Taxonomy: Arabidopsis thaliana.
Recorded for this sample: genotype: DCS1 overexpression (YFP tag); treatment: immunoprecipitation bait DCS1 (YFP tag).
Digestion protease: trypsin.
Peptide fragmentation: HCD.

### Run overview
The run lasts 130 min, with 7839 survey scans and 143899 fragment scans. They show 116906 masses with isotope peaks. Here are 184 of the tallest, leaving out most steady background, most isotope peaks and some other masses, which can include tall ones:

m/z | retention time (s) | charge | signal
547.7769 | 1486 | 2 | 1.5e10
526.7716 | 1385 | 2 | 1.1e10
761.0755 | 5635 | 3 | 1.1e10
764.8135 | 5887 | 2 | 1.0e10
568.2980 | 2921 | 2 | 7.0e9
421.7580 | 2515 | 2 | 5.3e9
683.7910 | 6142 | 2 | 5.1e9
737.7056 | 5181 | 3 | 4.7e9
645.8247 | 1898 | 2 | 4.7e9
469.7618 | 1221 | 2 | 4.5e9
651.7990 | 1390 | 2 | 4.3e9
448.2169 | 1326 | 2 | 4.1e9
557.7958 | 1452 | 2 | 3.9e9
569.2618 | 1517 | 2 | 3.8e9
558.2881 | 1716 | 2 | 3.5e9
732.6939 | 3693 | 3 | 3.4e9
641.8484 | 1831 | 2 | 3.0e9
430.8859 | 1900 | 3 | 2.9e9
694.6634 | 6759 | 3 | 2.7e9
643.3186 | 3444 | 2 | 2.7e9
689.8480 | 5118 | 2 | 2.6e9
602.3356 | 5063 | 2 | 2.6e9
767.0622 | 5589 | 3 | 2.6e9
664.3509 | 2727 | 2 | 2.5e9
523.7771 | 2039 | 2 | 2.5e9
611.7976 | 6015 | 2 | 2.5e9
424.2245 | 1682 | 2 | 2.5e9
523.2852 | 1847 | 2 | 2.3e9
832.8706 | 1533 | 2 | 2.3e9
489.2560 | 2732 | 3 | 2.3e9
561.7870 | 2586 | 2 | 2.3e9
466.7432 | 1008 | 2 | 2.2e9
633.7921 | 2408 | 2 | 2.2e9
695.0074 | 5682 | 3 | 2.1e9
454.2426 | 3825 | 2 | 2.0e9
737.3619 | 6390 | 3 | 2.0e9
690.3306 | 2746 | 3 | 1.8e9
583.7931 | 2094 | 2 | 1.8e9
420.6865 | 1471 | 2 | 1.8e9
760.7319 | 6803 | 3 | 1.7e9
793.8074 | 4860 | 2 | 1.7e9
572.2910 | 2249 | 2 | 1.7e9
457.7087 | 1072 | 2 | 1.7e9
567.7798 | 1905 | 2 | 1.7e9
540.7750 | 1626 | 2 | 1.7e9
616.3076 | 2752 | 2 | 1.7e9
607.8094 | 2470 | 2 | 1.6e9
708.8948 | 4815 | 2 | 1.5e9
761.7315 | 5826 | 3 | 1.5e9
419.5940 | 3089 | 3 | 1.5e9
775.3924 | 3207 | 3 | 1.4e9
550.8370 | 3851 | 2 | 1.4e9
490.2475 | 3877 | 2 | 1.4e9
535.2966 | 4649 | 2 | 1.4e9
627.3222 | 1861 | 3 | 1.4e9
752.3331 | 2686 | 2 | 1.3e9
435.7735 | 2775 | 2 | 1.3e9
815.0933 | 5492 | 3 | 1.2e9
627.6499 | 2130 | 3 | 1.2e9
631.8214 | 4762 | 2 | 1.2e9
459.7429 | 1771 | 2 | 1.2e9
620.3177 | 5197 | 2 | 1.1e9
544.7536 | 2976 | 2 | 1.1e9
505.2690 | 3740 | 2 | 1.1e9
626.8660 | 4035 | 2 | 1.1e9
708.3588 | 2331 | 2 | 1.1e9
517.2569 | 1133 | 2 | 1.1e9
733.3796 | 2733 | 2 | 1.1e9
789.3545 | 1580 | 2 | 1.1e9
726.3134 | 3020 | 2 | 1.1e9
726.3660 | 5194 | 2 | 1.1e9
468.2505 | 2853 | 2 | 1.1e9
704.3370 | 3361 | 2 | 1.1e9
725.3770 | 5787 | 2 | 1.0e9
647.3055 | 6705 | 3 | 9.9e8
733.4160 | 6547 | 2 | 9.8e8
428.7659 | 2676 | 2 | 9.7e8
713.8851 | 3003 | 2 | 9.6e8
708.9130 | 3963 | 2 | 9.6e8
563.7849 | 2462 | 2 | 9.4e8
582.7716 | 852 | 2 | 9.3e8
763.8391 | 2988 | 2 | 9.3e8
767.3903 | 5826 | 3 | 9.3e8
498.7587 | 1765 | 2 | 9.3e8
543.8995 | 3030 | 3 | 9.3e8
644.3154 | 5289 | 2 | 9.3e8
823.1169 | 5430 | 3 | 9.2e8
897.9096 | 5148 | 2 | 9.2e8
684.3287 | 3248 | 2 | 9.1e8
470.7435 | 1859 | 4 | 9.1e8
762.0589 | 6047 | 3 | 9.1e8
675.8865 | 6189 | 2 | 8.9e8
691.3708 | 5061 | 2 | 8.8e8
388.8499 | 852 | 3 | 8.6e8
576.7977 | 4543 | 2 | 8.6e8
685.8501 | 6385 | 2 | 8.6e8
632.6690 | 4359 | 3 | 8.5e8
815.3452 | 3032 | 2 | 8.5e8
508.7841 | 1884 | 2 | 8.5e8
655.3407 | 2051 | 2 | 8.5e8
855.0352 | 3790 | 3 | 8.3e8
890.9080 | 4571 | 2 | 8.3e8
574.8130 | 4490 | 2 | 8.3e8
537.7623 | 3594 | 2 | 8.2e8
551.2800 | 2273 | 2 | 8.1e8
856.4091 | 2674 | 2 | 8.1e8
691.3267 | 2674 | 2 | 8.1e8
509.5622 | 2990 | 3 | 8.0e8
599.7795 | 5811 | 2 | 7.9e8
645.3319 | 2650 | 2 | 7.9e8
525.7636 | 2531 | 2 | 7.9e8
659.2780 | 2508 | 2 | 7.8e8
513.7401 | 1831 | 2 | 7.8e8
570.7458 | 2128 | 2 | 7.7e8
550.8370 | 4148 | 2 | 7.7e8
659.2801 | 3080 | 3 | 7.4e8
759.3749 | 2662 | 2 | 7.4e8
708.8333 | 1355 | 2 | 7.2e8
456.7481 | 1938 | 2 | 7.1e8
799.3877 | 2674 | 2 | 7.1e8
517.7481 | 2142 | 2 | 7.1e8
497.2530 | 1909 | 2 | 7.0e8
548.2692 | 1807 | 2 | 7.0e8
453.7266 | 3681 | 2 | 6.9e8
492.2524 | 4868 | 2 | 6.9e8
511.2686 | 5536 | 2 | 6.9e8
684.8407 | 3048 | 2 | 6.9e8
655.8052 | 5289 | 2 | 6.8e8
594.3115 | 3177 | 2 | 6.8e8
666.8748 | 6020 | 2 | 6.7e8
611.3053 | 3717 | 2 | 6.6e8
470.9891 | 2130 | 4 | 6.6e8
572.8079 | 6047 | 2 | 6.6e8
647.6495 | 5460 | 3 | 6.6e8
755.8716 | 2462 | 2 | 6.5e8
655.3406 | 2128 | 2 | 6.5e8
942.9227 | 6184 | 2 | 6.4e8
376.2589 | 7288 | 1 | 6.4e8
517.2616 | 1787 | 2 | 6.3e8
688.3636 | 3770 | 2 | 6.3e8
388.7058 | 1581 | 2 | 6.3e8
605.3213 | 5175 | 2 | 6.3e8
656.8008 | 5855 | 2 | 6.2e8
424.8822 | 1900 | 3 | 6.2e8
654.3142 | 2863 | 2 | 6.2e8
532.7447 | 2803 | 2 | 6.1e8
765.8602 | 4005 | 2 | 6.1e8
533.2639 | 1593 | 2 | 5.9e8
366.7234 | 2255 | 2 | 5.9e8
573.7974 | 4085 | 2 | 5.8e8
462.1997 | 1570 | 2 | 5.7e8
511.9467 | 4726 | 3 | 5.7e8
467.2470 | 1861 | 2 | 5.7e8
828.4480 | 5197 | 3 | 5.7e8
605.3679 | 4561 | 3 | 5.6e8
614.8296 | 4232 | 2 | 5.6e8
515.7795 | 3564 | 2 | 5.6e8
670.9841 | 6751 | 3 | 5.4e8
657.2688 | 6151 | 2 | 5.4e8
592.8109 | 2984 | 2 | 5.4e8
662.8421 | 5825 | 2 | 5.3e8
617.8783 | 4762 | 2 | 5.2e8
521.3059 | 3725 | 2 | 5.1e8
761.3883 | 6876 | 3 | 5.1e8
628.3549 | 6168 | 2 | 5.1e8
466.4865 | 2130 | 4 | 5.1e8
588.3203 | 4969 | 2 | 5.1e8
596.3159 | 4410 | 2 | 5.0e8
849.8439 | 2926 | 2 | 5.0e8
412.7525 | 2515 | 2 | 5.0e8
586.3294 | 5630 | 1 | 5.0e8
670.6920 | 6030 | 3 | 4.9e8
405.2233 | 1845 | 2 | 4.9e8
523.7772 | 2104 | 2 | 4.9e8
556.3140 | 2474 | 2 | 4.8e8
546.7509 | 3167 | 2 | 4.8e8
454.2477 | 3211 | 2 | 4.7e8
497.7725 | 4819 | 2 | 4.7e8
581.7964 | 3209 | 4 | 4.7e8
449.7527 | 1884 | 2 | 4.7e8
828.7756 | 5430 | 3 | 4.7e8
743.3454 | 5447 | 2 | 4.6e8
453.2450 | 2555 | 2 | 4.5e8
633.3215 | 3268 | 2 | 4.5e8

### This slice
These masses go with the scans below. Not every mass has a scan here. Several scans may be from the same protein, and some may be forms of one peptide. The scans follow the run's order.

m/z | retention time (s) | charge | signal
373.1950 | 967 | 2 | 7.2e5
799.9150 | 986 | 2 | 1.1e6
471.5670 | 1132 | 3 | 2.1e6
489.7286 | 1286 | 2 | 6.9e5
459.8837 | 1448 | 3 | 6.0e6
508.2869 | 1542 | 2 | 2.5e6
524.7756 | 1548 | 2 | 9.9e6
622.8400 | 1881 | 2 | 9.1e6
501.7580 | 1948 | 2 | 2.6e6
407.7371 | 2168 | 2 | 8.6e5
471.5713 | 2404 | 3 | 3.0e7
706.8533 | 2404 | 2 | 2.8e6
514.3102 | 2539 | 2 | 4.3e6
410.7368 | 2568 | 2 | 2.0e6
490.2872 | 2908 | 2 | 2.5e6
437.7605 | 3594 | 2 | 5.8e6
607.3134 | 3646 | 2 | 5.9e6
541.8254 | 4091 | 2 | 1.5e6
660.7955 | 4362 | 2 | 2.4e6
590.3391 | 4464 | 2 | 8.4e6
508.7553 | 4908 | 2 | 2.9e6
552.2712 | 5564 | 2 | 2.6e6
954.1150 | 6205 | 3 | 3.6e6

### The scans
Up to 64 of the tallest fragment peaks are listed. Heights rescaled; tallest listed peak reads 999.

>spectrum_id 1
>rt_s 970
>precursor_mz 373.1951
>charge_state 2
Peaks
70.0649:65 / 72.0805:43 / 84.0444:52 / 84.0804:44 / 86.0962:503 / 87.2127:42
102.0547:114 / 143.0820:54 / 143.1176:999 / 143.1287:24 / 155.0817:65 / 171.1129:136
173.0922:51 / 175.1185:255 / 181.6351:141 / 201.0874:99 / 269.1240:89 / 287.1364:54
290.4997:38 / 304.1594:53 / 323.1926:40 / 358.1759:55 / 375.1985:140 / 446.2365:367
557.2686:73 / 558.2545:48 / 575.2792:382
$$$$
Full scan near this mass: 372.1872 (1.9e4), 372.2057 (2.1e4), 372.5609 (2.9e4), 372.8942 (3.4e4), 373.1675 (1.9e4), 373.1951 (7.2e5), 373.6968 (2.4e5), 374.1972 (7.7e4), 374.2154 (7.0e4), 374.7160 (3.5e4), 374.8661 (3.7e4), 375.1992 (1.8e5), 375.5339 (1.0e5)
Assignments: 175.12 [y1] | 304.16 [y2] | 375.20 [y3] | 446.24 [y4] | 575.28 [y5] | 171.11 [b2] | 287.14 [y2-NH3] | 358.18 [y3-NH3] | 557.27 [y5-H2O] | 558.25 [y5-NH3] | 143.12 [a2] | 143.08 [int AA] | 173.09 [int EA-CO] | 201.09 [int EA] | 84.04 [immonium E-H2O] | 86.10 [immonium L/I] | 102.05 [immonium E]
Possible identities:
#1 GLEAAER | 98%
Source protein: YCF37 (AXX17_At2g19300, A0A178VUP0)

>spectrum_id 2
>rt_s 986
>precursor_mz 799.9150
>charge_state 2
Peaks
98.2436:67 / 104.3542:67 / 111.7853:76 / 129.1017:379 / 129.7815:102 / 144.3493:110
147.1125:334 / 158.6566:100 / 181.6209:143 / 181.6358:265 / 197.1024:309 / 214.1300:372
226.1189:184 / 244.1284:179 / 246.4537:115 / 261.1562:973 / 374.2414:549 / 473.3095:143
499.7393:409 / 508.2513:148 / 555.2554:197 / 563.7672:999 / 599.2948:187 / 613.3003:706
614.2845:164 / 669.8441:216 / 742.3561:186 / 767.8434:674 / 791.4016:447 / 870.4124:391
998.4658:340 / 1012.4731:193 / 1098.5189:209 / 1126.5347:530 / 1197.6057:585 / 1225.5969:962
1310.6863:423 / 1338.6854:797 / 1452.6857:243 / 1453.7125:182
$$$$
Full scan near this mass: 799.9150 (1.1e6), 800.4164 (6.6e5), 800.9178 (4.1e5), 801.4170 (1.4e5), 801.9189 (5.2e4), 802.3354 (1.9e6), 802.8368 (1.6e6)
Assignments: 147.11 [y1] | 261.16 [y2] | 374.24 [y3] | 473.31 [y4] | 214.13 [b2] | 614.28 [b6] | 742.36 [b7] | 870.41 [b8] | 998.47 [b9] | 499.74 [b9 2+] | 1126.53 [b10] | 563.77 [b10 2+] | 1225.60 [b11] | 613.30 [b11 2+] | 1338.69 [b12] | 669.84 [b12 2+] | 129.10 [y1-H2O] | 244.13 [y2-NH3] | 197.10 [b2-NH3] | 555.26 [b10-NH3 2+] | 1197.61 [a11] | 1310.69 [a12] | 791.40 [precursor-NH3 2+]
Possible identities:
#1 GRPSSEQQQQVINK | 99%
Source protein: UPF0548 protein At2g17695 (At2g17695, Q8GXB1)

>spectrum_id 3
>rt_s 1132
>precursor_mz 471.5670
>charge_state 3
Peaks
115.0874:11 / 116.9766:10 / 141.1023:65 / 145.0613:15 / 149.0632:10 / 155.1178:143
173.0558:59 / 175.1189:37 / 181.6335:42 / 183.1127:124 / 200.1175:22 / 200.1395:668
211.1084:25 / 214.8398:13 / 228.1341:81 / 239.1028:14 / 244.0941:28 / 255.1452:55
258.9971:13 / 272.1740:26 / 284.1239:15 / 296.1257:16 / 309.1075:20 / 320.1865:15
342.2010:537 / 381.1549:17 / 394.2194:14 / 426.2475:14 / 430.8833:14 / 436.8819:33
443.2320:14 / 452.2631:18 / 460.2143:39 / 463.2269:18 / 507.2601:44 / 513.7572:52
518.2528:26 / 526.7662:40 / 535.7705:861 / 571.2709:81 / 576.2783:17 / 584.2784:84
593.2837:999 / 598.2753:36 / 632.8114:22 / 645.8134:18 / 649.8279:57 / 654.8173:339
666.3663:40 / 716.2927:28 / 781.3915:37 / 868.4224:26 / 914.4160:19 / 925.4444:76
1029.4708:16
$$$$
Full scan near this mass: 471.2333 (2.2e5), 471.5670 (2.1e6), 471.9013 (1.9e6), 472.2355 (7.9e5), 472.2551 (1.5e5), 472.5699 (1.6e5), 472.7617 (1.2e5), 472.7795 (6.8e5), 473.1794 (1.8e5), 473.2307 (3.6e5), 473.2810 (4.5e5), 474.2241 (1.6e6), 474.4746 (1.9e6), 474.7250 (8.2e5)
Assignments: 175.12 [y1] | 272.17 [y2] | 342.20 [y6 2+] | 443.23 [y8 2+] | 507.26 [y10 2+] | 535.77 [y11 2+] | 593.28 [y12 2+] | 649.83 [y13 2+] | 228.13 [b2] | 571.27 [b12 2+] | 255.15 [y2-NH3] | 452.26 [y4-H2O] | 666.37 [y6-NH3] | 781.39 [y7-NH3] | 868.42 [y8-NH3] | 925.44 [y9-NH3] | 463.23 [y9-NH3 2+] | 526.77 [y11-H2O 2+] | 584.28 [y12-H2O 2+] | 211.11 [b2-NH3] | 200.14 [a2] | 145.06 [int GS] | 173.06 [int DG] | 244.09 [int DGA]
Possible identities:
#1 NIDGAGSDGRPTPR | 99%
Source protein: Chlorophyll(ide) b reductase NOL, chloroplastic (NOL, Q8LEU3)

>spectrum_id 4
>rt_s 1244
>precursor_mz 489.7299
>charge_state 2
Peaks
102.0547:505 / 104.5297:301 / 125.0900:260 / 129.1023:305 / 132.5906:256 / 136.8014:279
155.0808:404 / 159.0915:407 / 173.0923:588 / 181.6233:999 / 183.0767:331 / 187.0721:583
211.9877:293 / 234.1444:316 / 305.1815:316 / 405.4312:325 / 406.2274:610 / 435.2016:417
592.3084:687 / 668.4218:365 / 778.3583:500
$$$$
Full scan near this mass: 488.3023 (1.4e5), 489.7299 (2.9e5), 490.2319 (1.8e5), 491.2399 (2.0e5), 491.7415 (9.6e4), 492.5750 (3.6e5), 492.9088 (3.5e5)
Assignments: 234.14 [y2] | 305.18 [y3] | 406.23 [y4] | 592.31 [y5] | 129.10 [y1-H2O] | 183.08 [b2-H2O] | 102.05 [a1] | 173.09 [a2] | 187.07 [int GE] | 159.09 [immonium W]
Possible identities:
#1 EAGEWTASK | 99%
Source protein: Uncharacterized protein F17J6.9 (F17J6.9, Q9C6Q0)

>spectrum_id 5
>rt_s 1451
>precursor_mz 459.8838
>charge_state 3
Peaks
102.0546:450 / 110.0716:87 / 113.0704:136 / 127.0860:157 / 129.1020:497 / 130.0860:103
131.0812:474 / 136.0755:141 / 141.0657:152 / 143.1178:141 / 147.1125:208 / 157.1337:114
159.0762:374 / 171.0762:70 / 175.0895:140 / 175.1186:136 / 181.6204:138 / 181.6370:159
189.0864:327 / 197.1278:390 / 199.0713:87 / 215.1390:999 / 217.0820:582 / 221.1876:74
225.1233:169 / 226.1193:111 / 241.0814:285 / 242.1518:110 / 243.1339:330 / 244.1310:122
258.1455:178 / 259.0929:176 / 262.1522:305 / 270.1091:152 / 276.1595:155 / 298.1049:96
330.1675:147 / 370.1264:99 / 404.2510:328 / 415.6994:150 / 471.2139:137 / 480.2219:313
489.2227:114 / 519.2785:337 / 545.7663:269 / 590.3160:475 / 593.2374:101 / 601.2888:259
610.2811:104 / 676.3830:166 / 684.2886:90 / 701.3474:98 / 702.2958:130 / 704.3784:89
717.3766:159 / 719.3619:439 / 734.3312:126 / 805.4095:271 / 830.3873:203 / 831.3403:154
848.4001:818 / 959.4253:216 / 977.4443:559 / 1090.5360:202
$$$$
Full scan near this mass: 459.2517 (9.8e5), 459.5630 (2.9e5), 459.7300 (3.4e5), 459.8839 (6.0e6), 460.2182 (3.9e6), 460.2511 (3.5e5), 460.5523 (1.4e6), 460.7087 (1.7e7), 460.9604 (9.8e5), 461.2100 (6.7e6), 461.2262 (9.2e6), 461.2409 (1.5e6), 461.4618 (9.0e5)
Assignments: 147.11 [y1] | 276.16 [y2] | 404.25 [y3] | 519.28 [y4] | 590.32 [y5] | 719.36 [y6] | 848.40 [y7] | 977.44 [y8] | 489.22 [y8 2+] | 1090.54 [y9] | 545.77 [y9 2+] | 610.28 [y10 2+] | 159.08 [b2] | 129.10 [y1-H2O] | 130.09 [y1-NH3] | 258.15 [y2-H2O] | 701.35 [y6-H2O] | 830.39 [y7-H2O] | 415.70 [y7-H2O 2+] | 959.43 [y8-H2O] | 480.22 [y8-H2O 2+] | 601.29 [y10-H2O 2+] | 141.07 [b2-H2O] | 270.11 [b3-H2O] | 131.08 [a2] | 189.09 [int SE-CO] | 199.07 [int SE-H2O] | 215.14 [int EL-CO] | 217.08 [int SE] | 225.12 [int EL-H2O] | 241.08 [int EE-H2O] | 243.13 [int EL] | 244.13 [int DK] | 259.09 [int EE] | 330.17 [int SEL] | 102.05 [immonium E]
Possible identities:
#1 ASELEEEADKEK | 99%
Source protein: DEAD-box ATP-dependent RNA helicase 35 (RH35, Q9LU46)

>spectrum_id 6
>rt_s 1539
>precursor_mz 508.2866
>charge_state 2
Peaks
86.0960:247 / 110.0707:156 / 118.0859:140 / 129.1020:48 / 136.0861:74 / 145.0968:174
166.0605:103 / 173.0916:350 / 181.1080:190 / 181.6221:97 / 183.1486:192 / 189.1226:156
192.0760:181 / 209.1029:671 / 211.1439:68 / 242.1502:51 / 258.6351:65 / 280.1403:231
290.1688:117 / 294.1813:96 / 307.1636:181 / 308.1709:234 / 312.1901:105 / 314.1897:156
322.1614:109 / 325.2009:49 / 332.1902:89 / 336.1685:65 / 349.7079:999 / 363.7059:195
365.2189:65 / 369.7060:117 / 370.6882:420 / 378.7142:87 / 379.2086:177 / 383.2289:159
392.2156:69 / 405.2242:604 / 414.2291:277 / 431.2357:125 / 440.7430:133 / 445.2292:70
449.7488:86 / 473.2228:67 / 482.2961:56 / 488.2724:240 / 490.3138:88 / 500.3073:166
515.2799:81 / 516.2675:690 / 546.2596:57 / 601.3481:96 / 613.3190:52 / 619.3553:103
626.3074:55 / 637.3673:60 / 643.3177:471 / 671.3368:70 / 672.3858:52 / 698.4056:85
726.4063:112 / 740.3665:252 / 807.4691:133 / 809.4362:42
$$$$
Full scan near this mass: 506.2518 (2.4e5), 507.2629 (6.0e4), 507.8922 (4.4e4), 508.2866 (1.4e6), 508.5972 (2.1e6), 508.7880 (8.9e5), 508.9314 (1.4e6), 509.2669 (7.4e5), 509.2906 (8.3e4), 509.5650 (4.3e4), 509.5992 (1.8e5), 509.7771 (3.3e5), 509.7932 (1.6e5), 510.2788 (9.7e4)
Assignments: 118.09 [y1] | 189.12 [y2] | 290.17 [y3] | 500.31 [y5] | 637.37 [y6] | 807.47 [y8] | 209.10 [b2] | 280.14 [b3] | 379.21 [b4] | 516.27 [b5] | 258.64 [b5 2+] | 613.32 [b6] | 307.16 [b6 2+] | 726.41 [b7] | 363.71 [b7 2+] | 414.23 [b8 2+] | 449.75 [b9 2+] | 482.30 [y5-H2O] | 619.36 [y6-H2O] | 809.44 [b8-H2O] | 405.22 [b8-H2O 2+] | 440.74 [b9-H2O 2+] | 181.11 [a2] | 488.27 [a5] | 698.41 [a7] | 145.10 [int TA-CO] | 173.09 [int TA] | 183.15 [int PI-CO] | 211.14 [int PI] | 294.18 [int PIT-H2O] | 308.17 [int HAV] | 312.19 [int PIT] | 383.23 [int PITA] | 445.23 [int HAVH] | 86.10 [immonium L/I] | 110.07 [immonium H]
Possible identities:
#1 AHAVHPITAV | 50%
#2 AHAVHPLTAV | 50%
Leucine and isoleucine cannot be told apart here.
Source protein: Probable aldo-keto reductase 4 (At1g60710, Q93ZN2) (or a close relative)

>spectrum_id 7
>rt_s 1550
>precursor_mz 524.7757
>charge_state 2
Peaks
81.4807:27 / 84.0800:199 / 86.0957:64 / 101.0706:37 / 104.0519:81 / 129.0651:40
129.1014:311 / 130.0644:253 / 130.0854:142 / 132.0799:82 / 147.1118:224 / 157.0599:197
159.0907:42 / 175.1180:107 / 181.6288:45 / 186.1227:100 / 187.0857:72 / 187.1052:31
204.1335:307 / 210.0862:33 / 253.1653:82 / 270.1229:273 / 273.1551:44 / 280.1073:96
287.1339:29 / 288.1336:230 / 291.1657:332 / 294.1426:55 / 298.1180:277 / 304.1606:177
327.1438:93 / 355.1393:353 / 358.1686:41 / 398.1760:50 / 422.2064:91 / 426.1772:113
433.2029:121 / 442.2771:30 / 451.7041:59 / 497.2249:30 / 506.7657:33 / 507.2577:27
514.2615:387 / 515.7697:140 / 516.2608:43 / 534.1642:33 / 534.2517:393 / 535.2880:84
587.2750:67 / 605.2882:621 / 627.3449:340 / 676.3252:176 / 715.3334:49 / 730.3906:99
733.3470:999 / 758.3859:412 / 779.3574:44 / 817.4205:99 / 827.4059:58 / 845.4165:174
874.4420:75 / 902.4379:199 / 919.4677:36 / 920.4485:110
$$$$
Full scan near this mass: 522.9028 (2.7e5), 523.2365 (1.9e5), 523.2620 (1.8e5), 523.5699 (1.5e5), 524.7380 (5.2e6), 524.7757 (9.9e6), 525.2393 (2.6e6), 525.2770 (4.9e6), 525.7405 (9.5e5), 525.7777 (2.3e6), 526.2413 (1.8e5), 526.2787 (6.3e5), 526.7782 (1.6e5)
Assignments: 147.11 [y1] | 204.13 [y2] | 291.17 [y3] | 422.21 [y4] | 535.29 [y5] | 779.36 [y7] | 514.26 [b4] | 627.34 [b5] | 758.39 [b6] | 845.42 [b7] | 902.44 [b8] | 129.10 [y1-H2O] | 130.09 [y1-NH3] | 186.12 [y2-H2O] | 187.11 [y2-NH3] | 273.16 [y3-H2O] | 253.17 [b2-NH3] | 827.41 [b7-H2O] | 730.39 [a6] | 817.42 [a7] | 874.44 [a8] | 515.77 [precursor-H2O 2+] | 516.26 [precursor-NH3 2+] | 84.08 [immonium K-NH3] | 86.10 [immonium L/I] | 104.05 [immonium M]
Possible identities:
#1 LREDIMSGK | 99%
Source protein: Cell division protein FtsY homolog, chloroplastic (CPFTSY, O80842)

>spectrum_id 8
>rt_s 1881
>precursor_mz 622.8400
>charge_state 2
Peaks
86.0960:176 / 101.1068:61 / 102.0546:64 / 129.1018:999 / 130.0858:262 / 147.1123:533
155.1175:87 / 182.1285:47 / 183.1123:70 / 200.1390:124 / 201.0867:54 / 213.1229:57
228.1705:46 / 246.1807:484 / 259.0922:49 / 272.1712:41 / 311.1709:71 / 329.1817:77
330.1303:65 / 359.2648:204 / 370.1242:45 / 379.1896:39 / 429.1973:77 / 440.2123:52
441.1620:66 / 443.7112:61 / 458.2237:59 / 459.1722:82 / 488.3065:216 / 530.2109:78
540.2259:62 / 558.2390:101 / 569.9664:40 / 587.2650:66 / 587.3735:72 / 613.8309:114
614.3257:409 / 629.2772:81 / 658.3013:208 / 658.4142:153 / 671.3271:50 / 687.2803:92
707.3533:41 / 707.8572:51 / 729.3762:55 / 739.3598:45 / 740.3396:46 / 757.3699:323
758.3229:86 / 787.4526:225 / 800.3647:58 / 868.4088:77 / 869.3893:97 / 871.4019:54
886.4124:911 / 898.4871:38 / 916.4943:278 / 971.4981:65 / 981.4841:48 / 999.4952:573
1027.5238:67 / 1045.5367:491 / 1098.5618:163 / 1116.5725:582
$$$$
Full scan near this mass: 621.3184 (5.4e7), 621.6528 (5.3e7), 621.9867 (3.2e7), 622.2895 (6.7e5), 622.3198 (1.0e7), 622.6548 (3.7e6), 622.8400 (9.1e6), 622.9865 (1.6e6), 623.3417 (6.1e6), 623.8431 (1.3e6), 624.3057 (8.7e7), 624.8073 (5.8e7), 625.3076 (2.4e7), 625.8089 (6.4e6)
Assignments: 147.11 [y1] | 246.18 [y2] | 359.26 [y3] | 488.31 [y4] | 587.37 [y5] | 658.41 [y6] | 787.45 [y7] | 916.49 [y8] | 1045.54 [y9] | 1116.57 [y10] | 200.14 [b2] | 329.18 [b3] | 458.22 [b4] | 587.27 [b5] | 658.30 [b6] | 757.37 [b7] | 379.19 [b7 2+] | 886.41 [b8] | 443.71 [b8 2+] | 999.50 [b9] | 1098.56 [b10] | 129.10 [y1-H2O] | 130.09 [y1-NH3] | 228.17 [y2-H2O] | 898.49 [y8-H2O] | 1027.52 [y9-H2O] | 182.13 [b2-H2O] | 183.11 [b2-NH3] | 311.17 [b3-H2O] | 440.21 [b4-H2O] | 739.36 [b7-H2O] | 740.34 [b7-NH3] | 868.41 [b8-H2O] | 869.39 [b8-NH3] | 981.48 [b9-H2O] | 101.11 [a1] | 729.38 [a7] | 971.50 [a9] | 613.83 [precursor-H2O 2+] | 614.33 [precursor-NH3 2+] | 201.09 [int AE] | 259.09 [int EE] | 330.13 [int AEE] | 429.20 [int EEAV] | 459.17 [int AEEE] | 86.10 [immonium L/I] | 102.05 [immonium E]
Possible identities:
#1 KAEEEAVEIVK | 99%
Source protein: YCF37 (AXX17_At2g19300, A0A178VUP0)

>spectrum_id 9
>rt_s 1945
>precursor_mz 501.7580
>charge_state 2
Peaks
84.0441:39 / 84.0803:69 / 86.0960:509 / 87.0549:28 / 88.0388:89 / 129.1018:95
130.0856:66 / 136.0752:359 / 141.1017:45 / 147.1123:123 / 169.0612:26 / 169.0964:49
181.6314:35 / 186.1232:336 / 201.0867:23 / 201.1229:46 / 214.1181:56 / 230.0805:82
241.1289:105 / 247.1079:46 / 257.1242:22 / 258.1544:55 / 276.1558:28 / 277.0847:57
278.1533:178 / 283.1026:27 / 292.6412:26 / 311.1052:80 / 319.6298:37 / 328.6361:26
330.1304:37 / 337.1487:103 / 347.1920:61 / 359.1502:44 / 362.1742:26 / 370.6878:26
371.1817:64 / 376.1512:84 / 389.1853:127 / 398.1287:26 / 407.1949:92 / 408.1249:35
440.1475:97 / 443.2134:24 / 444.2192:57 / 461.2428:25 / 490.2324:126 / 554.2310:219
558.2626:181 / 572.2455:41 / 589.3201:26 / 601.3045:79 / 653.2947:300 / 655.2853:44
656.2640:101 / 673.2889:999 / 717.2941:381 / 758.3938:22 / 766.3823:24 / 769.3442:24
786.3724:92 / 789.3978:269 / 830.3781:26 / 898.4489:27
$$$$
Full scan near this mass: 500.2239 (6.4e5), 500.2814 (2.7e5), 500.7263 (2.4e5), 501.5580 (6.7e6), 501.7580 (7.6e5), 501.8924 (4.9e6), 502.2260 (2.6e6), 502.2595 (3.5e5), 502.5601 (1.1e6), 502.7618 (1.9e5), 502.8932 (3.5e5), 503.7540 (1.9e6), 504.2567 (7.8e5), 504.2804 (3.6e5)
Assignments: 147.11 [y1] | 276.16 [y2] | 347.19 [y3] | 589.32 [y5] | 789.40 [y7] | 214.12 [b2] | 129.10 [y1-H2O] | 130.09 [y1-NH3] | 87.05 [a1] | 186.12 [a2] | 330.13 [int AEE] | 443.21 [int AEEI] | 84.04 [immonium E-H2O] | 84.08 [immonium K-NH3] | 86.10 [immonium L/I]
Possible identities:
#1 NVAEEIAEK | 95%
Source protein: AT4g30600/F17I23_60 (At4g30600, Q9M0A0)
Apparently also in the isolation window: TREGNDLYM(+15.99)EMK (3+), giving 258.15 [b2] | 278.15 [y2] | 407.19 [y3] | 444.22 [b4] | 554.23 [y4] | 558.26 [b5] | 673.29 [b6] | 717.29 [y5] | 786.37 [b7] | 830.38 [y6]

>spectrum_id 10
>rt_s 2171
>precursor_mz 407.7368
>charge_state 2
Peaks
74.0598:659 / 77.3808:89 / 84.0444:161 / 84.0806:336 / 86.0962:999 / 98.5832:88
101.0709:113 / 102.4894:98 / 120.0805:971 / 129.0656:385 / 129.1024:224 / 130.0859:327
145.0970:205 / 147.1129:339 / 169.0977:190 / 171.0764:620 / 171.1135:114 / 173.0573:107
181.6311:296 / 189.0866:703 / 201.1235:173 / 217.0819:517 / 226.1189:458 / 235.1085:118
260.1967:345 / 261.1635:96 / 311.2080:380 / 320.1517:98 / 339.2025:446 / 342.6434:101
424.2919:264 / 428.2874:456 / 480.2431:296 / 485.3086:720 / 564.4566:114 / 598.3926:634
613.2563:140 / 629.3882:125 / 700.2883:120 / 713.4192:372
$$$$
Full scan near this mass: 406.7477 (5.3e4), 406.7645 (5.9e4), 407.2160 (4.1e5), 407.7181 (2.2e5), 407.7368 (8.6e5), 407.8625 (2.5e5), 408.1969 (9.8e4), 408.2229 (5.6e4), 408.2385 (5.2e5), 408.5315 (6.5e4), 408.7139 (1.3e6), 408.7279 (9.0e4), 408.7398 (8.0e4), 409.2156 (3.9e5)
Assignments: 147.11 [y1] | 260.20 [y2] | 428.29 [y4] | 485.31 [y5] | 598.39 [y6] | 713.42 [y7] | 217.08 [b2] | 129.10 [y1-H2O] | 130.09 [y1-NH3] | 74.06 [a1] | 189.09 [a2] | 169.10 [int PA] | 171.11 [int LG] | 226.12 [int GPA] | 339.20 [int LGPA] | 84.08 [immonium K-NH3] | 86.10 [immonium L/I]
Possible identities:
#1 TDLGPALK | 95%
Source protein: AT4g30600/F17I23_60 (At4g30600, Q9M0A0)

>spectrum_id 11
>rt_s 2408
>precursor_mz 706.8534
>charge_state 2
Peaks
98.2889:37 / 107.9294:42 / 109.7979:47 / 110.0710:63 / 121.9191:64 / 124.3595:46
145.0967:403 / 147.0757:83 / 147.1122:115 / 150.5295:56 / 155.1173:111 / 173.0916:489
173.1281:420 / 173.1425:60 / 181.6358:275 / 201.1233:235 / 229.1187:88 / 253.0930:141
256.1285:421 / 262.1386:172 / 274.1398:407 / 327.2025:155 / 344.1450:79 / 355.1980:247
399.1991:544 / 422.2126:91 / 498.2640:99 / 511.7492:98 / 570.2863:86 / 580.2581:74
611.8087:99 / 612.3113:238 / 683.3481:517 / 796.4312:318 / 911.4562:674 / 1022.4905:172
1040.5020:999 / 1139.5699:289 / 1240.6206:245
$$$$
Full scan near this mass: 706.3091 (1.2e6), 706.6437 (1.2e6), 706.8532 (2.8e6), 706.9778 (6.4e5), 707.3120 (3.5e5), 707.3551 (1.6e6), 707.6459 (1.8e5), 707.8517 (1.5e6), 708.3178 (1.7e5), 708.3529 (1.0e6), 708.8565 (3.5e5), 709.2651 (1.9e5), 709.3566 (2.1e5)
Assignments: 147.11 [y1] | 262.14 [y2] | 399.20 [y3] | 498.26 [y4] | 612.31 [y5] | 683.35 [y6] | 796.43 [y7] | 911.46 [y8] | 1040.50 [y9] | 1139.57 [y10] | 570.29 [y10 2+] | 1240.62 [y11] | 173.09 [b2] | 274.14 [b3] | 1022.49 [y9-H2O] | 511.75 [y9-H2O 2+] | 611.81 [y11-H2O 2+] | 256.13 [b3-H2O] | 355.20 [b4-H2O] | 145.10 [a2] | 173.13 [int TV-CO] | 201.12 [int TV] | 229.12 [int VE] | 253.09 [int HD] | 344.15 [int VED] | 422.21 [int ANVH] | 110.07 [immonium H]
Possible identities:
#1 TATVEDIANVHDK | 99%
Source protein: Histone deacetylase 14, chloroplastic (HDA14, Q941D6)

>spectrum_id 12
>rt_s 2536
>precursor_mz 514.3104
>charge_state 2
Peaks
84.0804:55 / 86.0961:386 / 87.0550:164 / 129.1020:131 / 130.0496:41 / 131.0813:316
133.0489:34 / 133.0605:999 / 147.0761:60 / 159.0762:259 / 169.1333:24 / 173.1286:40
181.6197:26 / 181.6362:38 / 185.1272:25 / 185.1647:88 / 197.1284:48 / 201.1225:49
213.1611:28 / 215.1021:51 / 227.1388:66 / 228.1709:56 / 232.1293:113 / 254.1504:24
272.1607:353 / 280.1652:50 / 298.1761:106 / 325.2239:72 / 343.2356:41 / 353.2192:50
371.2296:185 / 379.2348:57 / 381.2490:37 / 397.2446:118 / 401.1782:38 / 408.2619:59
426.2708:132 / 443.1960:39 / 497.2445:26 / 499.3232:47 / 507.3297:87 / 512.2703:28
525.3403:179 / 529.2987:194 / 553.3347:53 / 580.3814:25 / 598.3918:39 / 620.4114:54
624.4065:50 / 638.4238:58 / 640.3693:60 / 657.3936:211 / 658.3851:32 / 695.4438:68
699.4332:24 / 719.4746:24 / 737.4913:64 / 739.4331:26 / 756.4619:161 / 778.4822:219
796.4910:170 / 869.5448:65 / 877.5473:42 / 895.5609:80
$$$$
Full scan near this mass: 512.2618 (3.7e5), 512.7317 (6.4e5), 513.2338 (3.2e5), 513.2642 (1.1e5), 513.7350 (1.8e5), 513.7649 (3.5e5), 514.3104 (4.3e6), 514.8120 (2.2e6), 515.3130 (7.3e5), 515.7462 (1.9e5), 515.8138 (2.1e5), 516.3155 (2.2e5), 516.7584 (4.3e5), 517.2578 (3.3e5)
Assignments: 133.06 [y1] | 232.13 [y2] | 529.30 [y5] | 657.39 [y6] | 756.46 [y7] | 869.54 [y8] | 159.08 [b2] | 272.16 [b3] | 371.23 [b4] | 499.32 [b5] | 695.44 [b7] | 796.49 [b8] | 895.56 [b9] | 215.10 [y2-NH3] | 512.27 [y5-NH3] | 640.37 [y6-NH3] | 739.43 [y7-NH3] | 426.27 [y8-H2O 2+] | 254.15 [b3-H2O] | 353.22 [b4-H2O] | 778.48 [b8-H2O] | 877.55 [b9-H2O] | 131.08 [a2] | 343.24 [a4] | 169.13 [int PV-CO] | 173.13 [int VT-CO] | 185.13 [int AL] | 185.16 [int LV-CO] | 197.13 [int PV] | 201.12 [int VT] | 213.16 [int LV] | 228.17 [int VK] | 280.17 [int PVT-H2O] | 298.18 [int PVT] | 325.22 [int VKP] | 397.24 [int PVTV] | 84.08 [immonium K-NH3] | 86.10 [immonium L/I] | 87.06 [immonium N]
Possible identities:
#1 SALVKPVTVN | 99%
Source protein: DEAD-box ATP-dependent RNA helicase 35 (RH35, Q9LU46) (or a close relative)

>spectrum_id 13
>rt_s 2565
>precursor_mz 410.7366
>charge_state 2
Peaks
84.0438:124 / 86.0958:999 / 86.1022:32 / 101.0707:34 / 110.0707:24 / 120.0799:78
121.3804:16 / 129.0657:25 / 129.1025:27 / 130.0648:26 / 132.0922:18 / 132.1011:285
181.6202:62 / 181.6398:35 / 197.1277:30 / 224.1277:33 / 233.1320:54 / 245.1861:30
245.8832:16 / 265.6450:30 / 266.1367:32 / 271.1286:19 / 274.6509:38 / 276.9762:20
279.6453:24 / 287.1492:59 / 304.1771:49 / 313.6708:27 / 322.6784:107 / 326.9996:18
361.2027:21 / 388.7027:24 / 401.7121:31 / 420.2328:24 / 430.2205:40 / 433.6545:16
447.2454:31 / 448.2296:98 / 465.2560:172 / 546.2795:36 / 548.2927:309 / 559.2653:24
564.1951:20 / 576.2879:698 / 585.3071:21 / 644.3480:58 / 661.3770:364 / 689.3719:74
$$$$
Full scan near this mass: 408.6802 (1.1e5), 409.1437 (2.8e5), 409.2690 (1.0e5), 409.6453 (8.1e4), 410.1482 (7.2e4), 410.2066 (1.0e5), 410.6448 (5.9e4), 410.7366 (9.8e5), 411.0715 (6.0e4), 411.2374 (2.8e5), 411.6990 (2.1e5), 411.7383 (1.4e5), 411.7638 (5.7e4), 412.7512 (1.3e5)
Assignments: 132.10 [y1] | 245.19 [y2] | 304.18 [b2] | 361.20 [b3] | 448.23 [b4] | 576.29 [b5] | 689.37 [b6] | 287.15 [b2-NH3] | 430.22 [b4-H2O] | 559.27 [b5-NH3] | 279.65 [b5-H2O 2+] | 420.23 [a4] | 548.29 [a5] | 661.38 [a6] | 84.04 [immonium Q-NH3] | 86.10 [immonium L/I] | 101.07 [immonium Q] | 120.08 [immonium F]
Possible identities:
#1 FRGSQIL | 95%
Source protein: Histone deacetylase 14, chloroplastic (HDA14, Q941D6)

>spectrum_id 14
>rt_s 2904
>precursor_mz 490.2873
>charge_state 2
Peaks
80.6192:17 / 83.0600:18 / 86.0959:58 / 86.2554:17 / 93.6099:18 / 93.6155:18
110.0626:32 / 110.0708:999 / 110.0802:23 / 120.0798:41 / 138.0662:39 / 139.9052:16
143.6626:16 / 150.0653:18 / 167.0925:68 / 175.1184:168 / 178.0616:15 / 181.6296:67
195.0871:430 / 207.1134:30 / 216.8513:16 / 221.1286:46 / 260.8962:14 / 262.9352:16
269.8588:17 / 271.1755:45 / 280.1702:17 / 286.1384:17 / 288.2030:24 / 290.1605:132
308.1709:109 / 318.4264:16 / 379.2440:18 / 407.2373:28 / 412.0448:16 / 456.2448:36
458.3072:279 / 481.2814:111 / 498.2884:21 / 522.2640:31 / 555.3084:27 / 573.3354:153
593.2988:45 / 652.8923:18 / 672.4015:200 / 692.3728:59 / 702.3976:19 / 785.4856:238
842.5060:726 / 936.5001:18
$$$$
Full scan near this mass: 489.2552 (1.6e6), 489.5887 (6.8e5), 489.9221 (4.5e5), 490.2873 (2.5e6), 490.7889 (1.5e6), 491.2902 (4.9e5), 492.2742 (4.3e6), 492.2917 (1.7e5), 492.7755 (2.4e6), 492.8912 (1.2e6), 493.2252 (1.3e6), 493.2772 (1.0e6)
Assignments: 175.12 [y1] | 288.20 [y2] | 458.31 [y4] | 573.34 [y5] | 672.40 [y6] | 785.49 [y7] | 842.51 [y8] | 195.09 [b2] | 308.17 [b3] | 407.24 [b4] | 522.26 [b5] | 593.30 [b6] | 692.37 [b7] | 271.18 [y2-NH3] | 290.16 [b3-H2O] | 167.09 [a2] | 379.24 [a4] | 481.28 [precursor-H2O 2+] | 286.14 [int VDA] | 86.10 [immonium L/I] | 110.07 [immonium H]
Possible identities:
#1 HGLVDAVIR | 99%
Source protein: Uncharacterized protein F17J6.9 (F17J6.9, Q9C6Q0)

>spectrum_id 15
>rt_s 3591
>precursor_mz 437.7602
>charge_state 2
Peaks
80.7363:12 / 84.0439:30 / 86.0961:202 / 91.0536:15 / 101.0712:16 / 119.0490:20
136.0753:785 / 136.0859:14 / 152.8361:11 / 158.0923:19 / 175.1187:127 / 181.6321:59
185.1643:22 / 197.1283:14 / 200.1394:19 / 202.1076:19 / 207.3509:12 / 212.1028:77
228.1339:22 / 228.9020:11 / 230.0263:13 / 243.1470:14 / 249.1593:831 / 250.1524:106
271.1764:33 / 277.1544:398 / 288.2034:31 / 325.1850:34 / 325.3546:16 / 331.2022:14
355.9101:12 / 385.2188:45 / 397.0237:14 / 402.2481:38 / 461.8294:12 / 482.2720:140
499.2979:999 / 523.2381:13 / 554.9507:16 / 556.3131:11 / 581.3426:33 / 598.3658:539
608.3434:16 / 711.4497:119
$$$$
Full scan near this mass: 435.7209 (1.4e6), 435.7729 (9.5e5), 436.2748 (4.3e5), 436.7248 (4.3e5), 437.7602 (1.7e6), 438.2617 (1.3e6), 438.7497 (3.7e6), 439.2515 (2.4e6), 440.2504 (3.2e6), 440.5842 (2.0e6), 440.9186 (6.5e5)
Assignments: 175.12 [y1] | 288.20 [y2] | 402.25 [y3] | 499.30 [y4] | 250.15 [y4 2+] | 598.37 [y5] | 711.45 [y6] | 277.15 [b2] | 158.09 [y1-NH3] | 271.18 [y2-NH3] | 385.22 [y3-NH3] | 482.27 [y4-NH3] | 581.34 [y5-NH3] | 249.16 [a2] | 197.13 [int VP] | 200.14 [int NI-CO] | 212.10 [int PN] | 228.13 [int NI] | 325.19 [int PNI] | 86.10 [immonium L/I] | 136.08 [immonium Y]
Possible identities:
#1 YLVPNIR | 99%
Source protein: Chlorophyll(ide) b reductase NOL, chloroplastic (NOL, Q8LEU3)

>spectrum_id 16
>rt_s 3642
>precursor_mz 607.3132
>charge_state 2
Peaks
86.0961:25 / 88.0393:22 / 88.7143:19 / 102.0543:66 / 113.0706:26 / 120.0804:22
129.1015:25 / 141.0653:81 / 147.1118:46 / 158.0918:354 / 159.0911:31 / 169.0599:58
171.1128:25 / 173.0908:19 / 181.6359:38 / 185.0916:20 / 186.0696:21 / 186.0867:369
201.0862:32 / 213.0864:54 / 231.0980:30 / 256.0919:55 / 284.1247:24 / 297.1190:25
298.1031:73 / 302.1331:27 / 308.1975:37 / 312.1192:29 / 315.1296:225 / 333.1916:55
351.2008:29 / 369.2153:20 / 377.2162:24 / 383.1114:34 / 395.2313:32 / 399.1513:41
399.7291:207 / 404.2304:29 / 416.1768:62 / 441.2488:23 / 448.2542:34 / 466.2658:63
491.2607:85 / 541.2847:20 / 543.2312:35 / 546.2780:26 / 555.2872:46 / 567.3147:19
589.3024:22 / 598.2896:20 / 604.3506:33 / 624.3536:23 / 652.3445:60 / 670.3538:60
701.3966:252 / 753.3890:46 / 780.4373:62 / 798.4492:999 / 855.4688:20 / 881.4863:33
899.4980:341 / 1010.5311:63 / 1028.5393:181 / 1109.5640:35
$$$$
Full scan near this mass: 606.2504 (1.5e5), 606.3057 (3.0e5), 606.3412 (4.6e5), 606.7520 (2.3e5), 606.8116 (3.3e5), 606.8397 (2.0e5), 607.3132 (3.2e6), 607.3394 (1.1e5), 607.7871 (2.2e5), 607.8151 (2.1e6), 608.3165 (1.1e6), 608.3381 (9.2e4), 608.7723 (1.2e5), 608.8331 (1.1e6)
Assignments: 147.11 [y1] | 333.19 [y2] | 404.23 [y3] | 491.26 [y4] | 604.35 [y5] | 701.40 [y6] | 351.20 [y6 2+] | 798.45 [y7] | 399.73 [y7 2+] | 899.50 [y8] | 1028.54 [y9] | 186.09 [b2] | 315.13 [b3] | 416.18 [b4] | 129.10 [y1-H2O] | 780.44 [y7-H2O] | 881.49 [y8-H2O] | 441.25 [y8-H2O 2+] | 1010.53 [y9-H2O] | 541.28 [y10-H2O 2+] | 169.06 [b2-NH3] | 297.12 [b3-H2O] | 298.10 [b3-NH3] | 399.15 [b4-NH3] | 158.09 [a2] | 173.09 [int AE-CO] | 201.09 [int AE] | 213.09 [int ET-H2O] | 231.10 [int ET] | 284.12 [int AET-H2O] | 302.13 [int AET] | 308.20 [int PPL] | 369.22 [int PLSA] | 395.23 [int PPLS] | 466.27 [int PPLSA] | 652.34 [int PPLSAW] | 86.10 [immonium L/I] | 102.05 [immonium E] | 159.09 [immonium W]
Possible identities:
#1 NAETPPLSAWK | 99%
Source protein: Probable aldo-keto reductase 4 (At1g60710, Q93ZN2)

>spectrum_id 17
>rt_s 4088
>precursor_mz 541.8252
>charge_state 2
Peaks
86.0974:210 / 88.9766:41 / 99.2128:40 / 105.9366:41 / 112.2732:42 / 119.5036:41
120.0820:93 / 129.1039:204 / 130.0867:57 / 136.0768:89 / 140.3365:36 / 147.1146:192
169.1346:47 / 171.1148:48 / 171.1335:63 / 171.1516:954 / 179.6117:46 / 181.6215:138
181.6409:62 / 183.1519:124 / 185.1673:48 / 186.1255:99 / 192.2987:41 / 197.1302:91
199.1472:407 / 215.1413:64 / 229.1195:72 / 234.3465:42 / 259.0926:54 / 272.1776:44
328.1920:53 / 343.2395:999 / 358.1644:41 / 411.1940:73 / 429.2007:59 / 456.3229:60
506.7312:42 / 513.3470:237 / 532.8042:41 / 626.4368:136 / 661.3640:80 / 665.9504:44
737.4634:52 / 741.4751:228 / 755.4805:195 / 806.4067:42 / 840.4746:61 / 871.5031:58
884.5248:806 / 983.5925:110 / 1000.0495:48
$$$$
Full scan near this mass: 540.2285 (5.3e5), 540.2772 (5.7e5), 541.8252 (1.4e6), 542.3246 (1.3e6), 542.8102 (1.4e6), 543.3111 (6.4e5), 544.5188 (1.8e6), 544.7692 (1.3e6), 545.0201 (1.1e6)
Assignments: 147.11 [y1] | 343.24 [y3] | 456.32 [y4] | 513.35 [y5] | 626.44 [y6] | 755.48 [y7] | 884.52 [y8] | 983.59 [y9] | 199.15 [b2] | 328.19 [b3] | 129.10 [y1-H2O] | 130.09 [y1-NH3] | 737.46 [y7-H2O] | 171.15 [a2] | 169.13 [int PV-CO] | 171.11 [int LG] | 197.13 [int PV] | 229.12 [int VE] | 358.16 [int VEE] | 86.10 [immonium L/I]
Possible identities:
#1 VVEELGIPVK | 99%
Source protein: Cell division protein FtsY homolog, chloroplastic (CPFTSY, O80842)

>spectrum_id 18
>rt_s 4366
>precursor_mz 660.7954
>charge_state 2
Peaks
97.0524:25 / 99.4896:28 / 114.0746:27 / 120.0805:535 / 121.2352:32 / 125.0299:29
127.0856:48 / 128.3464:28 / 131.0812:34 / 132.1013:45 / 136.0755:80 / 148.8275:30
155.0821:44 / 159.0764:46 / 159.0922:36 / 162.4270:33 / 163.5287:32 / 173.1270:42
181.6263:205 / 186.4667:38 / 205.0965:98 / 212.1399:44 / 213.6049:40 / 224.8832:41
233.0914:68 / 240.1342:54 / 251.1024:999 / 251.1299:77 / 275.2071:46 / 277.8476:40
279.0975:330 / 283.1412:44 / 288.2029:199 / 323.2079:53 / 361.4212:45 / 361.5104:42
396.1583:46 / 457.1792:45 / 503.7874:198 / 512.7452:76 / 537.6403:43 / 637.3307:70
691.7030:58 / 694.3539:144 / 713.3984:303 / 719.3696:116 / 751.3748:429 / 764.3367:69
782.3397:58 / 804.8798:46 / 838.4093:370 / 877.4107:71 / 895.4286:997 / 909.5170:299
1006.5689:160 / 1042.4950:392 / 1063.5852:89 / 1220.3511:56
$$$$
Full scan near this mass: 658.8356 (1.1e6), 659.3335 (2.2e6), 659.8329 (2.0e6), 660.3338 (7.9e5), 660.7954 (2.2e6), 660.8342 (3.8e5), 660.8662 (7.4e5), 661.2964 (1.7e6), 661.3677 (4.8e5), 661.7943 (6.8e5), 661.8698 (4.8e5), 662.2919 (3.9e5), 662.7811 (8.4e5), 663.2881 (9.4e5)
Assignments: 132.10 [y1] | 637.33 [y5] | 694.35 [y6] | 751.37 [y7] | 838.41 [y8] | 895.43 [y9] | 1042.50 [y10] | 279.10 [b2] | 877.41 [y9-H2O] | 512.75 [y10-H2O 2+] | 251.10 [a2] | 205.10 [int FG] | 120.08 [immonium F] | 136.08 [immonium Y]
Possible identities:
#1 DYFGSGGYRGEI | 99%
Source protein: DEAD-box ATP-dependent RNA helicase 35 (RH35, Q9LU46)

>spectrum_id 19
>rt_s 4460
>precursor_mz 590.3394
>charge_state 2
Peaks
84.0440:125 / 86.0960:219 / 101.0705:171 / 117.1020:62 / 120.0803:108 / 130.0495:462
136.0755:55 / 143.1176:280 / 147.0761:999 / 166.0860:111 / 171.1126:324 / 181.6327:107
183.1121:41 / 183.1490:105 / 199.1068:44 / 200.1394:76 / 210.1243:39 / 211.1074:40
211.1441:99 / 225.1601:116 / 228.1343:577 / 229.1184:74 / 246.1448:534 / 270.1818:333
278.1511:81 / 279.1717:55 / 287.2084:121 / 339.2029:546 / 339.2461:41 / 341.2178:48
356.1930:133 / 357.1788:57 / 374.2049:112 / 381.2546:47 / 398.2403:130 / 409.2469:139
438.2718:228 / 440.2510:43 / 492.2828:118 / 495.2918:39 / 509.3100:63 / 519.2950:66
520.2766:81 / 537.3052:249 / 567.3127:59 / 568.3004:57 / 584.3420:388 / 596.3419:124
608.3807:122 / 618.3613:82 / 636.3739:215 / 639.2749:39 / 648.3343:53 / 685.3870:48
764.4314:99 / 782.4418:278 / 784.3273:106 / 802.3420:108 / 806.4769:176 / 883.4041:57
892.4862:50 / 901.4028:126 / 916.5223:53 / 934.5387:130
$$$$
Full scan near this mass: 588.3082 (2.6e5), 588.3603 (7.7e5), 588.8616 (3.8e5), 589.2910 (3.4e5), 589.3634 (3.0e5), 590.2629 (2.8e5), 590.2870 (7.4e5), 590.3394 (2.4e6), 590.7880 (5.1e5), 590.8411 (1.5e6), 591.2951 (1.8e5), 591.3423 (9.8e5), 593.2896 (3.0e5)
Assignments: 147.08 [y1] | 246.14 [y2] | 374.20 [y3] | 584.34 [y5] | 685.39 [y6] | 782.44 [y7] | 171.11 [b2] | 270.18 [b3] | 398.24 [b4] | 495.29 [b5] | 596.34 [b6] | 806.48 [b8] | 934.54 [b9] | 130.05 [y1-NH3] | 228.13 [y2-H2O] | 229.12 [y2-NH3] | 356.19 [y3-H2O] | 357.18 [y3-NH3] | 567.31 [y5-NH3] | 764.43 [y7-H2O] | 892.49 [y8-H2O] | 916.52 [b9-H2O] | 143.12 [a2] | 183.15 [int PI-CO] | 199.11 [int PT] | 211.14 [int PI] | 339.20 [int PIQ] | 341.22 [int IVQ] | 409.25 [int PTPI] | 438.27 [int IVQP] | 440.25 [int TPIQ] | 537.31 [int PTPIQ] | 636.37 [int PTPIQV] | 84.04 [immonium Q-NH3] | 86.10 [immonium L/I] | 101.07 [immonium Q]
Possible identities:
#1 GIVQPTPIQVQ | 99%
Source protein: DEAD-box ATP-dependent RNA helicase 35 (RH35, Q9LU46)

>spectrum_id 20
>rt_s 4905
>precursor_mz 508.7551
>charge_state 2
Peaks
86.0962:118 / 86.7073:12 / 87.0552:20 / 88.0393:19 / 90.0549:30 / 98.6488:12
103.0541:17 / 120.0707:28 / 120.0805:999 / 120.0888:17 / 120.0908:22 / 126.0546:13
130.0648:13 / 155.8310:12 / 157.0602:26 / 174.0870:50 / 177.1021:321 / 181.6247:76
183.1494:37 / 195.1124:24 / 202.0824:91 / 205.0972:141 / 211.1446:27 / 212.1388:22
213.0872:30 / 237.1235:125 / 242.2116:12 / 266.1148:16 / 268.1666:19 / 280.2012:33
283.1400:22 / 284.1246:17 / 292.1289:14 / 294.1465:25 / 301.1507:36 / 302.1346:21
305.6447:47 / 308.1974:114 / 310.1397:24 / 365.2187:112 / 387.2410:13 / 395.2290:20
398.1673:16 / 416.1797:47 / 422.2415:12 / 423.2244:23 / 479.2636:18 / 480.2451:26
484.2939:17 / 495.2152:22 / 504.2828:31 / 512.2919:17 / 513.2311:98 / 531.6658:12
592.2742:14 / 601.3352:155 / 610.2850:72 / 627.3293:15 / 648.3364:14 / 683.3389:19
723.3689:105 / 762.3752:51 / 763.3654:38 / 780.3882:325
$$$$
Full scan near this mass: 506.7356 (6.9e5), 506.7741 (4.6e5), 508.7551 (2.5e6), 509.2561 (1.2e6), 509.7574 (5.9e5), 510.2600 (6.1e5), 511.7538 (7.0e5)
Assignments: 90.05 [y1] | 237.12 [y2] | 294.15 [y3] | 504.28 [y5] | 601.34 [y6] | 202.08 [b2] | 301.15 [b3] | 416.18 [b4] | 513.23 [b5] | 610.29 [b6] | 723.37 [b7] | 780.39 [b8] | 283.14 [b3-H2O] | 284.12 [b3-NH3] | 398.17 [b4-H2O] | 495.22 [b5-H2O] | 592.27 [b6-H2O] | 762.38 [b8-H2O] | 763.37 [b8-NH3] | 87.06 [a1] | 174.09 [a2] | 177.10 [int GF-CO] | 183.15 [int PI-CO] | 195.11 [int PP] | 205.10 [int GF] | 211.14 [int PI] | 213.09 [int DP] | 268.17 [int PIG] | 302.13 [int SVD] | 308.20 [int PPI] | 310.14 [int DPP] | 365.22 [int PPIG] | 423.22 [int DPPI] | 86.10 [immonium L/I] | 88.04 [immonium D] | 120.08 [immonium F]
Possible identities:
#1 NSVDPPIGFA | 99%
Source protein: Histone deacetylase 14, chloroplastic (HDA14, Q941D6)

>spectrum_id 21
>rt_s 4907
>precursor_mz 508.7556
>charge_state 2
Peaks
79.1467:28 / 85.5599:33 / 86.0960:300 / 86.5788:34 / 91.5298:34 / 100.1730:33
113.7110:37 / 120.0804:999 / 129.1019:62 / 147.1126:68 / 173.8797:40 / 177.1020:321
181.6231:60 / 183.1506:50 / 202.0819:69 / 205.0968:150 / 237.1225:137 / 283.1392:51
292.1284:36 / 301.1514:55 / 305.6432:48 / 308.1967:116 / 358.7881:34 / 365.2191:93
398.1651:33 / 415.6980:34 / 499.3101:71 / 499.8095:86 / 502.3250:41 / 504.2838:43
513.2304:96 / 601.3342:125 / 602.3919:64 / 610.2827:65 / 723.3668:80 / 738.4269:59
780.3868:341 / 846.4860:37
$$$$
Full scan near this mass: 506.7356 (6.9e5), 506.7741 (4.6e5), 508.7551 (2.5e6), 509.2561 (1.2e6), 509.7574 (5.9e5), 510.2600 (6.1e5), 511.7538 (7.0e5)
The same precursor as scan 20 and at about the same time. Shared peaks include that scan's b3, b5, b6, b7, b8, y2, y5 and y6.
Assignments: 237.12 [y2] | 504.28 [y5] | 601.33 [y6] | 202.08 [b2] | 301.15 [b3] | 513.23 [b5] | 610.28 [b6] | 723.37 [b7] | 780.39 [b8] | 283.14 [b3-H2O] | 398.17 [b4-H2O] | 177.10 [int GF-CO] | 205.10 [int GF] | 308.20 [int PPI] | 365.22 [int PPIG] | 86.10 [immonium L/I] | 120.08 [immonium F]
Possible identities:
#1 NSVDPPIGFA | 99%
Source protein: Histone deacetylase 14, chloroplastic (HDA14, Q941D6)

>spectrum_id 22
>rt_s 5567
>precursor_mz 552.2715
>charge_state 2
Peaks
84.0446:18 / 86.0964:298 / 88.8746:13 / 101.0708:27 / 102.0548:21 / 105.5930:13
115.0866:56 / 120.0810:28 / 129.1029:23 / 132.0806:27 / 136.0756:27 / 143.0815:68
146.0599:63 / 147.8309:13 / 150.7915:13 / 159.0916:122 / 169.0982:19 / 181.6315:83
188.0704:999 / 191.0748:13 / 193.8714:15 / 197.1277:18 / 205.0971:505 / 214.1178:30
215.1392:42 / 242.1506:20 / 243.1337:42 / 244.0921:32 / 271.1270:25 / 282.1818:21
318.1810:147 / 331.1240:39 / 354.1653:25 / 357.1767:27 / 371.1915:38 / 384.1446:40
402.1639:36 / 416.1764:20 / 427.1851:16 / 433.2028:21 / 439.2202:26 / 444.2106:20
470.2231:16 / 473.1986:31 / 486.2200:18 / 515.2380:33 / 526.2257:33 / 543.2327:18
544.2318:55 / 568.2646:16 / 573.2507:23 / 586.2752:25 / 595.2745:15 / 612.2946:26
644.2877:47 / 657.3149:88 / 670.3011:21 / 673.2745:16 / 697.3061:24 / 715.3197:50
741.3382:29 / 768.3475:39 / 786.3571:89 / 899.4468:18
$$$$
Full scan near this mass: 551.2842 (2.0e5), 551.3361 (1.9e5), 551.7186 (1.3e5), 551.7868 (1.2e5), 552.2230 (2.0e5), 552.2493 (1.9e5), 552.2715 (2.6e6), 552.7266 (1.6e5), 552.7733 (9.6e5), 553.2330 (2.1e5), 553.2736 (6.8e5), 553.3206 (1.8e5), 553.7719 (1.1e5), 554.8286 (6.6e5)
Assignments: 205.10 [y1] | 318.18 [y2] | 143.08 [b2] | 214.12 [b3] | 416.18 [b5] | 544.23 [b6] | 657.31 [b7] | 786.36 [b8] | 899.45 [b9] | 526.23 [b6-H2O] | 768.35 [b8-H2O] | 115.09 [a2] | 215.14 [int LE-CO] | 242.15 [int QL] | 243.13 [int LE] | 244.09 [int DQ] | 331.12 [int SDQ] | 357.18 [int DQL] | 371.19 [int QLE] | 402.16 [int ASDQ] | 444.21 [int SDQL] | 486.22 [int DQLE] | 84.04 [immonium E-H2O] | 86.10 [immonium L/I] | 101.07 [immonium Q] | 102.05 [immonium E] | 159.09 [immonium W]
Possible identities:
#1 AAASDQLEIW | 99%
Source protein: Cell division protein FtsY homolog, chloroplastic (CPFTSY, O80842)

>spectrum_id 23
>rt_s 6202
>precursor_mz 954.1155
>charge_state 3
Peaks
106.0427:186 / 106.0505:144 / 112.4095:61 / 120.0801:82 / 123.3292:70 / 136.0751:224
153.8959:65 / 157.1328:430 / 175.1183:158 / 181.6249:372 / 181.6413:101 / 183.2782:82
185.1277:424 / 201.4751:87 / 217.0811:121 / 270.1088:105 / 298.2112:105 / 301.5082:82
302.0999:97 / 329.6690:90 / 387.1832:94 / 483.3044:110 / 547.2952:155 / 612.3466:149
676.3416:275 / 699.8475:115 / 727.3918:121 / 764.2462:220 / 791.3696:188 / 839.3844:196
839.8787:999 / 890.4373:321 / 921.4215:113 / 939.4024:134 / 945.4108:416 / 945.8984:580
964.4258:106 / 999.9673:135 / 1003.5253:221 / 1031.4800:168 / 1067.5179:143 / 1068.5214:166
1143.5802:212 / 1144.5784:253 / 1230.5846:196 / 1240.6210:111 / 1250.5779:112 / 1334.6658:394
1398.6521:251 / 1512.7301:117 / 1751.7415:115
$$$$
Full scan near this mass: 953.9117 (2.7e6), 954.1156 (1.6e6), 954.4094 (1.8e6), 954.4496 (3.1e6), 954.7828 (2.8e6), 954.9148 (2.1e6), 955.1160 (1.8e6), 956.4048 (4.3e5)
Assignments: 547.30 [y4] | 676.34 [y5] | 791.37 [y6] | 1067.52 [y8] | 1230.58 [y9] | 1398.65 [y11] | 699.85 [y11 2+] | 1512.73 [y12] | 1031.48 [y17 2+] | 185.13 [b2] | 298.21 [b3] | 483.30 [y4-CH4SO] | 612.35 [y5-CH4SO] | 329.67 [y5-H2O 2+] | 387.18 [y6-H2O 2+] | 890.44 [y7-CH4SO] | 1334.67 [y11-CH4SO] | 1068.52 [b11-H2O] | 157.13 [a2] | 302.10 [int GED] | 120.08 [immonium F] | 136.08 [immonium Y]
Possible identities:
#1 ALLGEDSLASEFDNPAYLYDEPM(+15.99)RK | 90%
Source protein: Histone deacetylase 14, chloroplastic (HDA14, Q941D6)

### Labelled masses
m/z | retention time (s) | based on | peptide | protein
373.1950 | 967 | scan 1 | GLEAAER | YCF37 (A0A178VUP0)
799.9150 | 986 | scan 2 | GRPSSEQQQQVINK | At2g17695
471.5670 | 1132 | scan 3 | NIDGAGSDGRPTPR | NOL
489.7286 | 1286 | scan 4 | EAGEWTASK | F17J6.9
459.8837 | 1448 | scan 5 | ASELEEEADKEK | RH35
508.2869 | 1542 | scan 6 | AHAVHPITAV (I or L uncertain) | At1g60710 (or a close relative)
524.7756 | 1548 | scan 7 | LREDIMSGK | CPFTSY
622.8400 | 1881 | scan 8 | KAEEEAVEIVK | YCF37 (A0A178VUP0)
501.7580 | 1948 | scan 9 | NVAEEIAEK | AT4g30600/F17I23_60 (Q9M0A0)
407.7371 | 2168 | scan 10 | TDLGPALK | AT4g30600/F17I23_60 (Q9M0A0)
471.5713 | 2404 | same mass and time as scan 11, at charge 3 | TATVEDIANVHDK | HDA14
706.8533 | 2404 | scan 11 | TATVEDIANVHDK | HDA14
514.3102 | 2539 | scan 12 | SALVKPVTVN | RH35 (or a close relative)
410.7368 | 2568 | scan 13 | FRGSQIL | HDA14
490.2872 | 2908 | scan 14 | HGLVDAVIR | F17J6.9
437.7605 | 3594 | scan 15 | YLVPNIR | NOL
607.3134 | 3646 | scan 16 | NAETPPLSAWK | At1g60710
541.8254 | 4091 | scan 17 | VVEELGIPVK | CPFTSY
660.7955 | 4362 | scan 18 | DYFGSGGYRGEI | RH35
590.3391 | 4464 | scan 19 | GIVQPTPIQVQ | RH35
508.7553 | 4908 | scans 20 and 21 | NSVDPPIGFA | HDA14
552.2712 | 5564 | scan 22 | AAASDQLEIW | CPFTSY
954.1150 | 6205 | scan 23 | ALLGEDSLASEFDNPAYLYDEPM(+15.99)RK | HDA14

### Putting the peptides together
- Scans 1 and 8: 2 peptides of YCF37 (AXX17_At2g19300, A0A178VUP0). These scans cover residues 85-95 and 111-117 of its 167 residues.
- Scans 3 and 15: 2 peptides of Chlorophyll(ide) b reductase NOL, chloroplastic (NOL, Q8LEU3). These scans cover residues 216-229 and 300-306 of its 348 residues.
- Scans 4 and 14: 2 peptides of Uncharacterized protein F17J6.9 (F17J6.9, Q9C6Q0). These scans cover residues 155-163 and 179-187 of its 675 residues.
- Scans 5, 12, 18 and 19: 4 peptides of DEAD-box ATP-dependent RNA helicase 35 (RH35, Q9LU46). These scans cover residues 35-46, 165-175, 353-362 and 580-591 of its 591 residues. 1 of the peptides could also come from a close relative.
- Scans 6 and 16: 2 peptides of Probable aldo-keto reductase 4 (At1g60710, Q93ZN2). These scans cover residues 170-179 and 333-343 of its 345 residues. 1 of the peptides could also come from a close relative.
- Scans 7, 17 and 22: 3 peptides of Cell division protein FtsY homolog, chloroplastic (CPFTSY, O80842). These scans cover residues 121-129, 205-214 and 332-341 of its 366 residues.
- Scans 9 and 10: 2 peptides of AT4g30600/F17I23_60 (At4g30600, Q9M0A0). These scans cover residues 346-353 and 363-371 of its 634 residues.
- Scans 11, 13, 20, 21 and 23: 4 peptides of Histone deacetylase 14, chloroplastic (HDA14, Q941D6). These scans cover residues 103-109, 116-128, 185-194 and 385-409 of its 423 residues.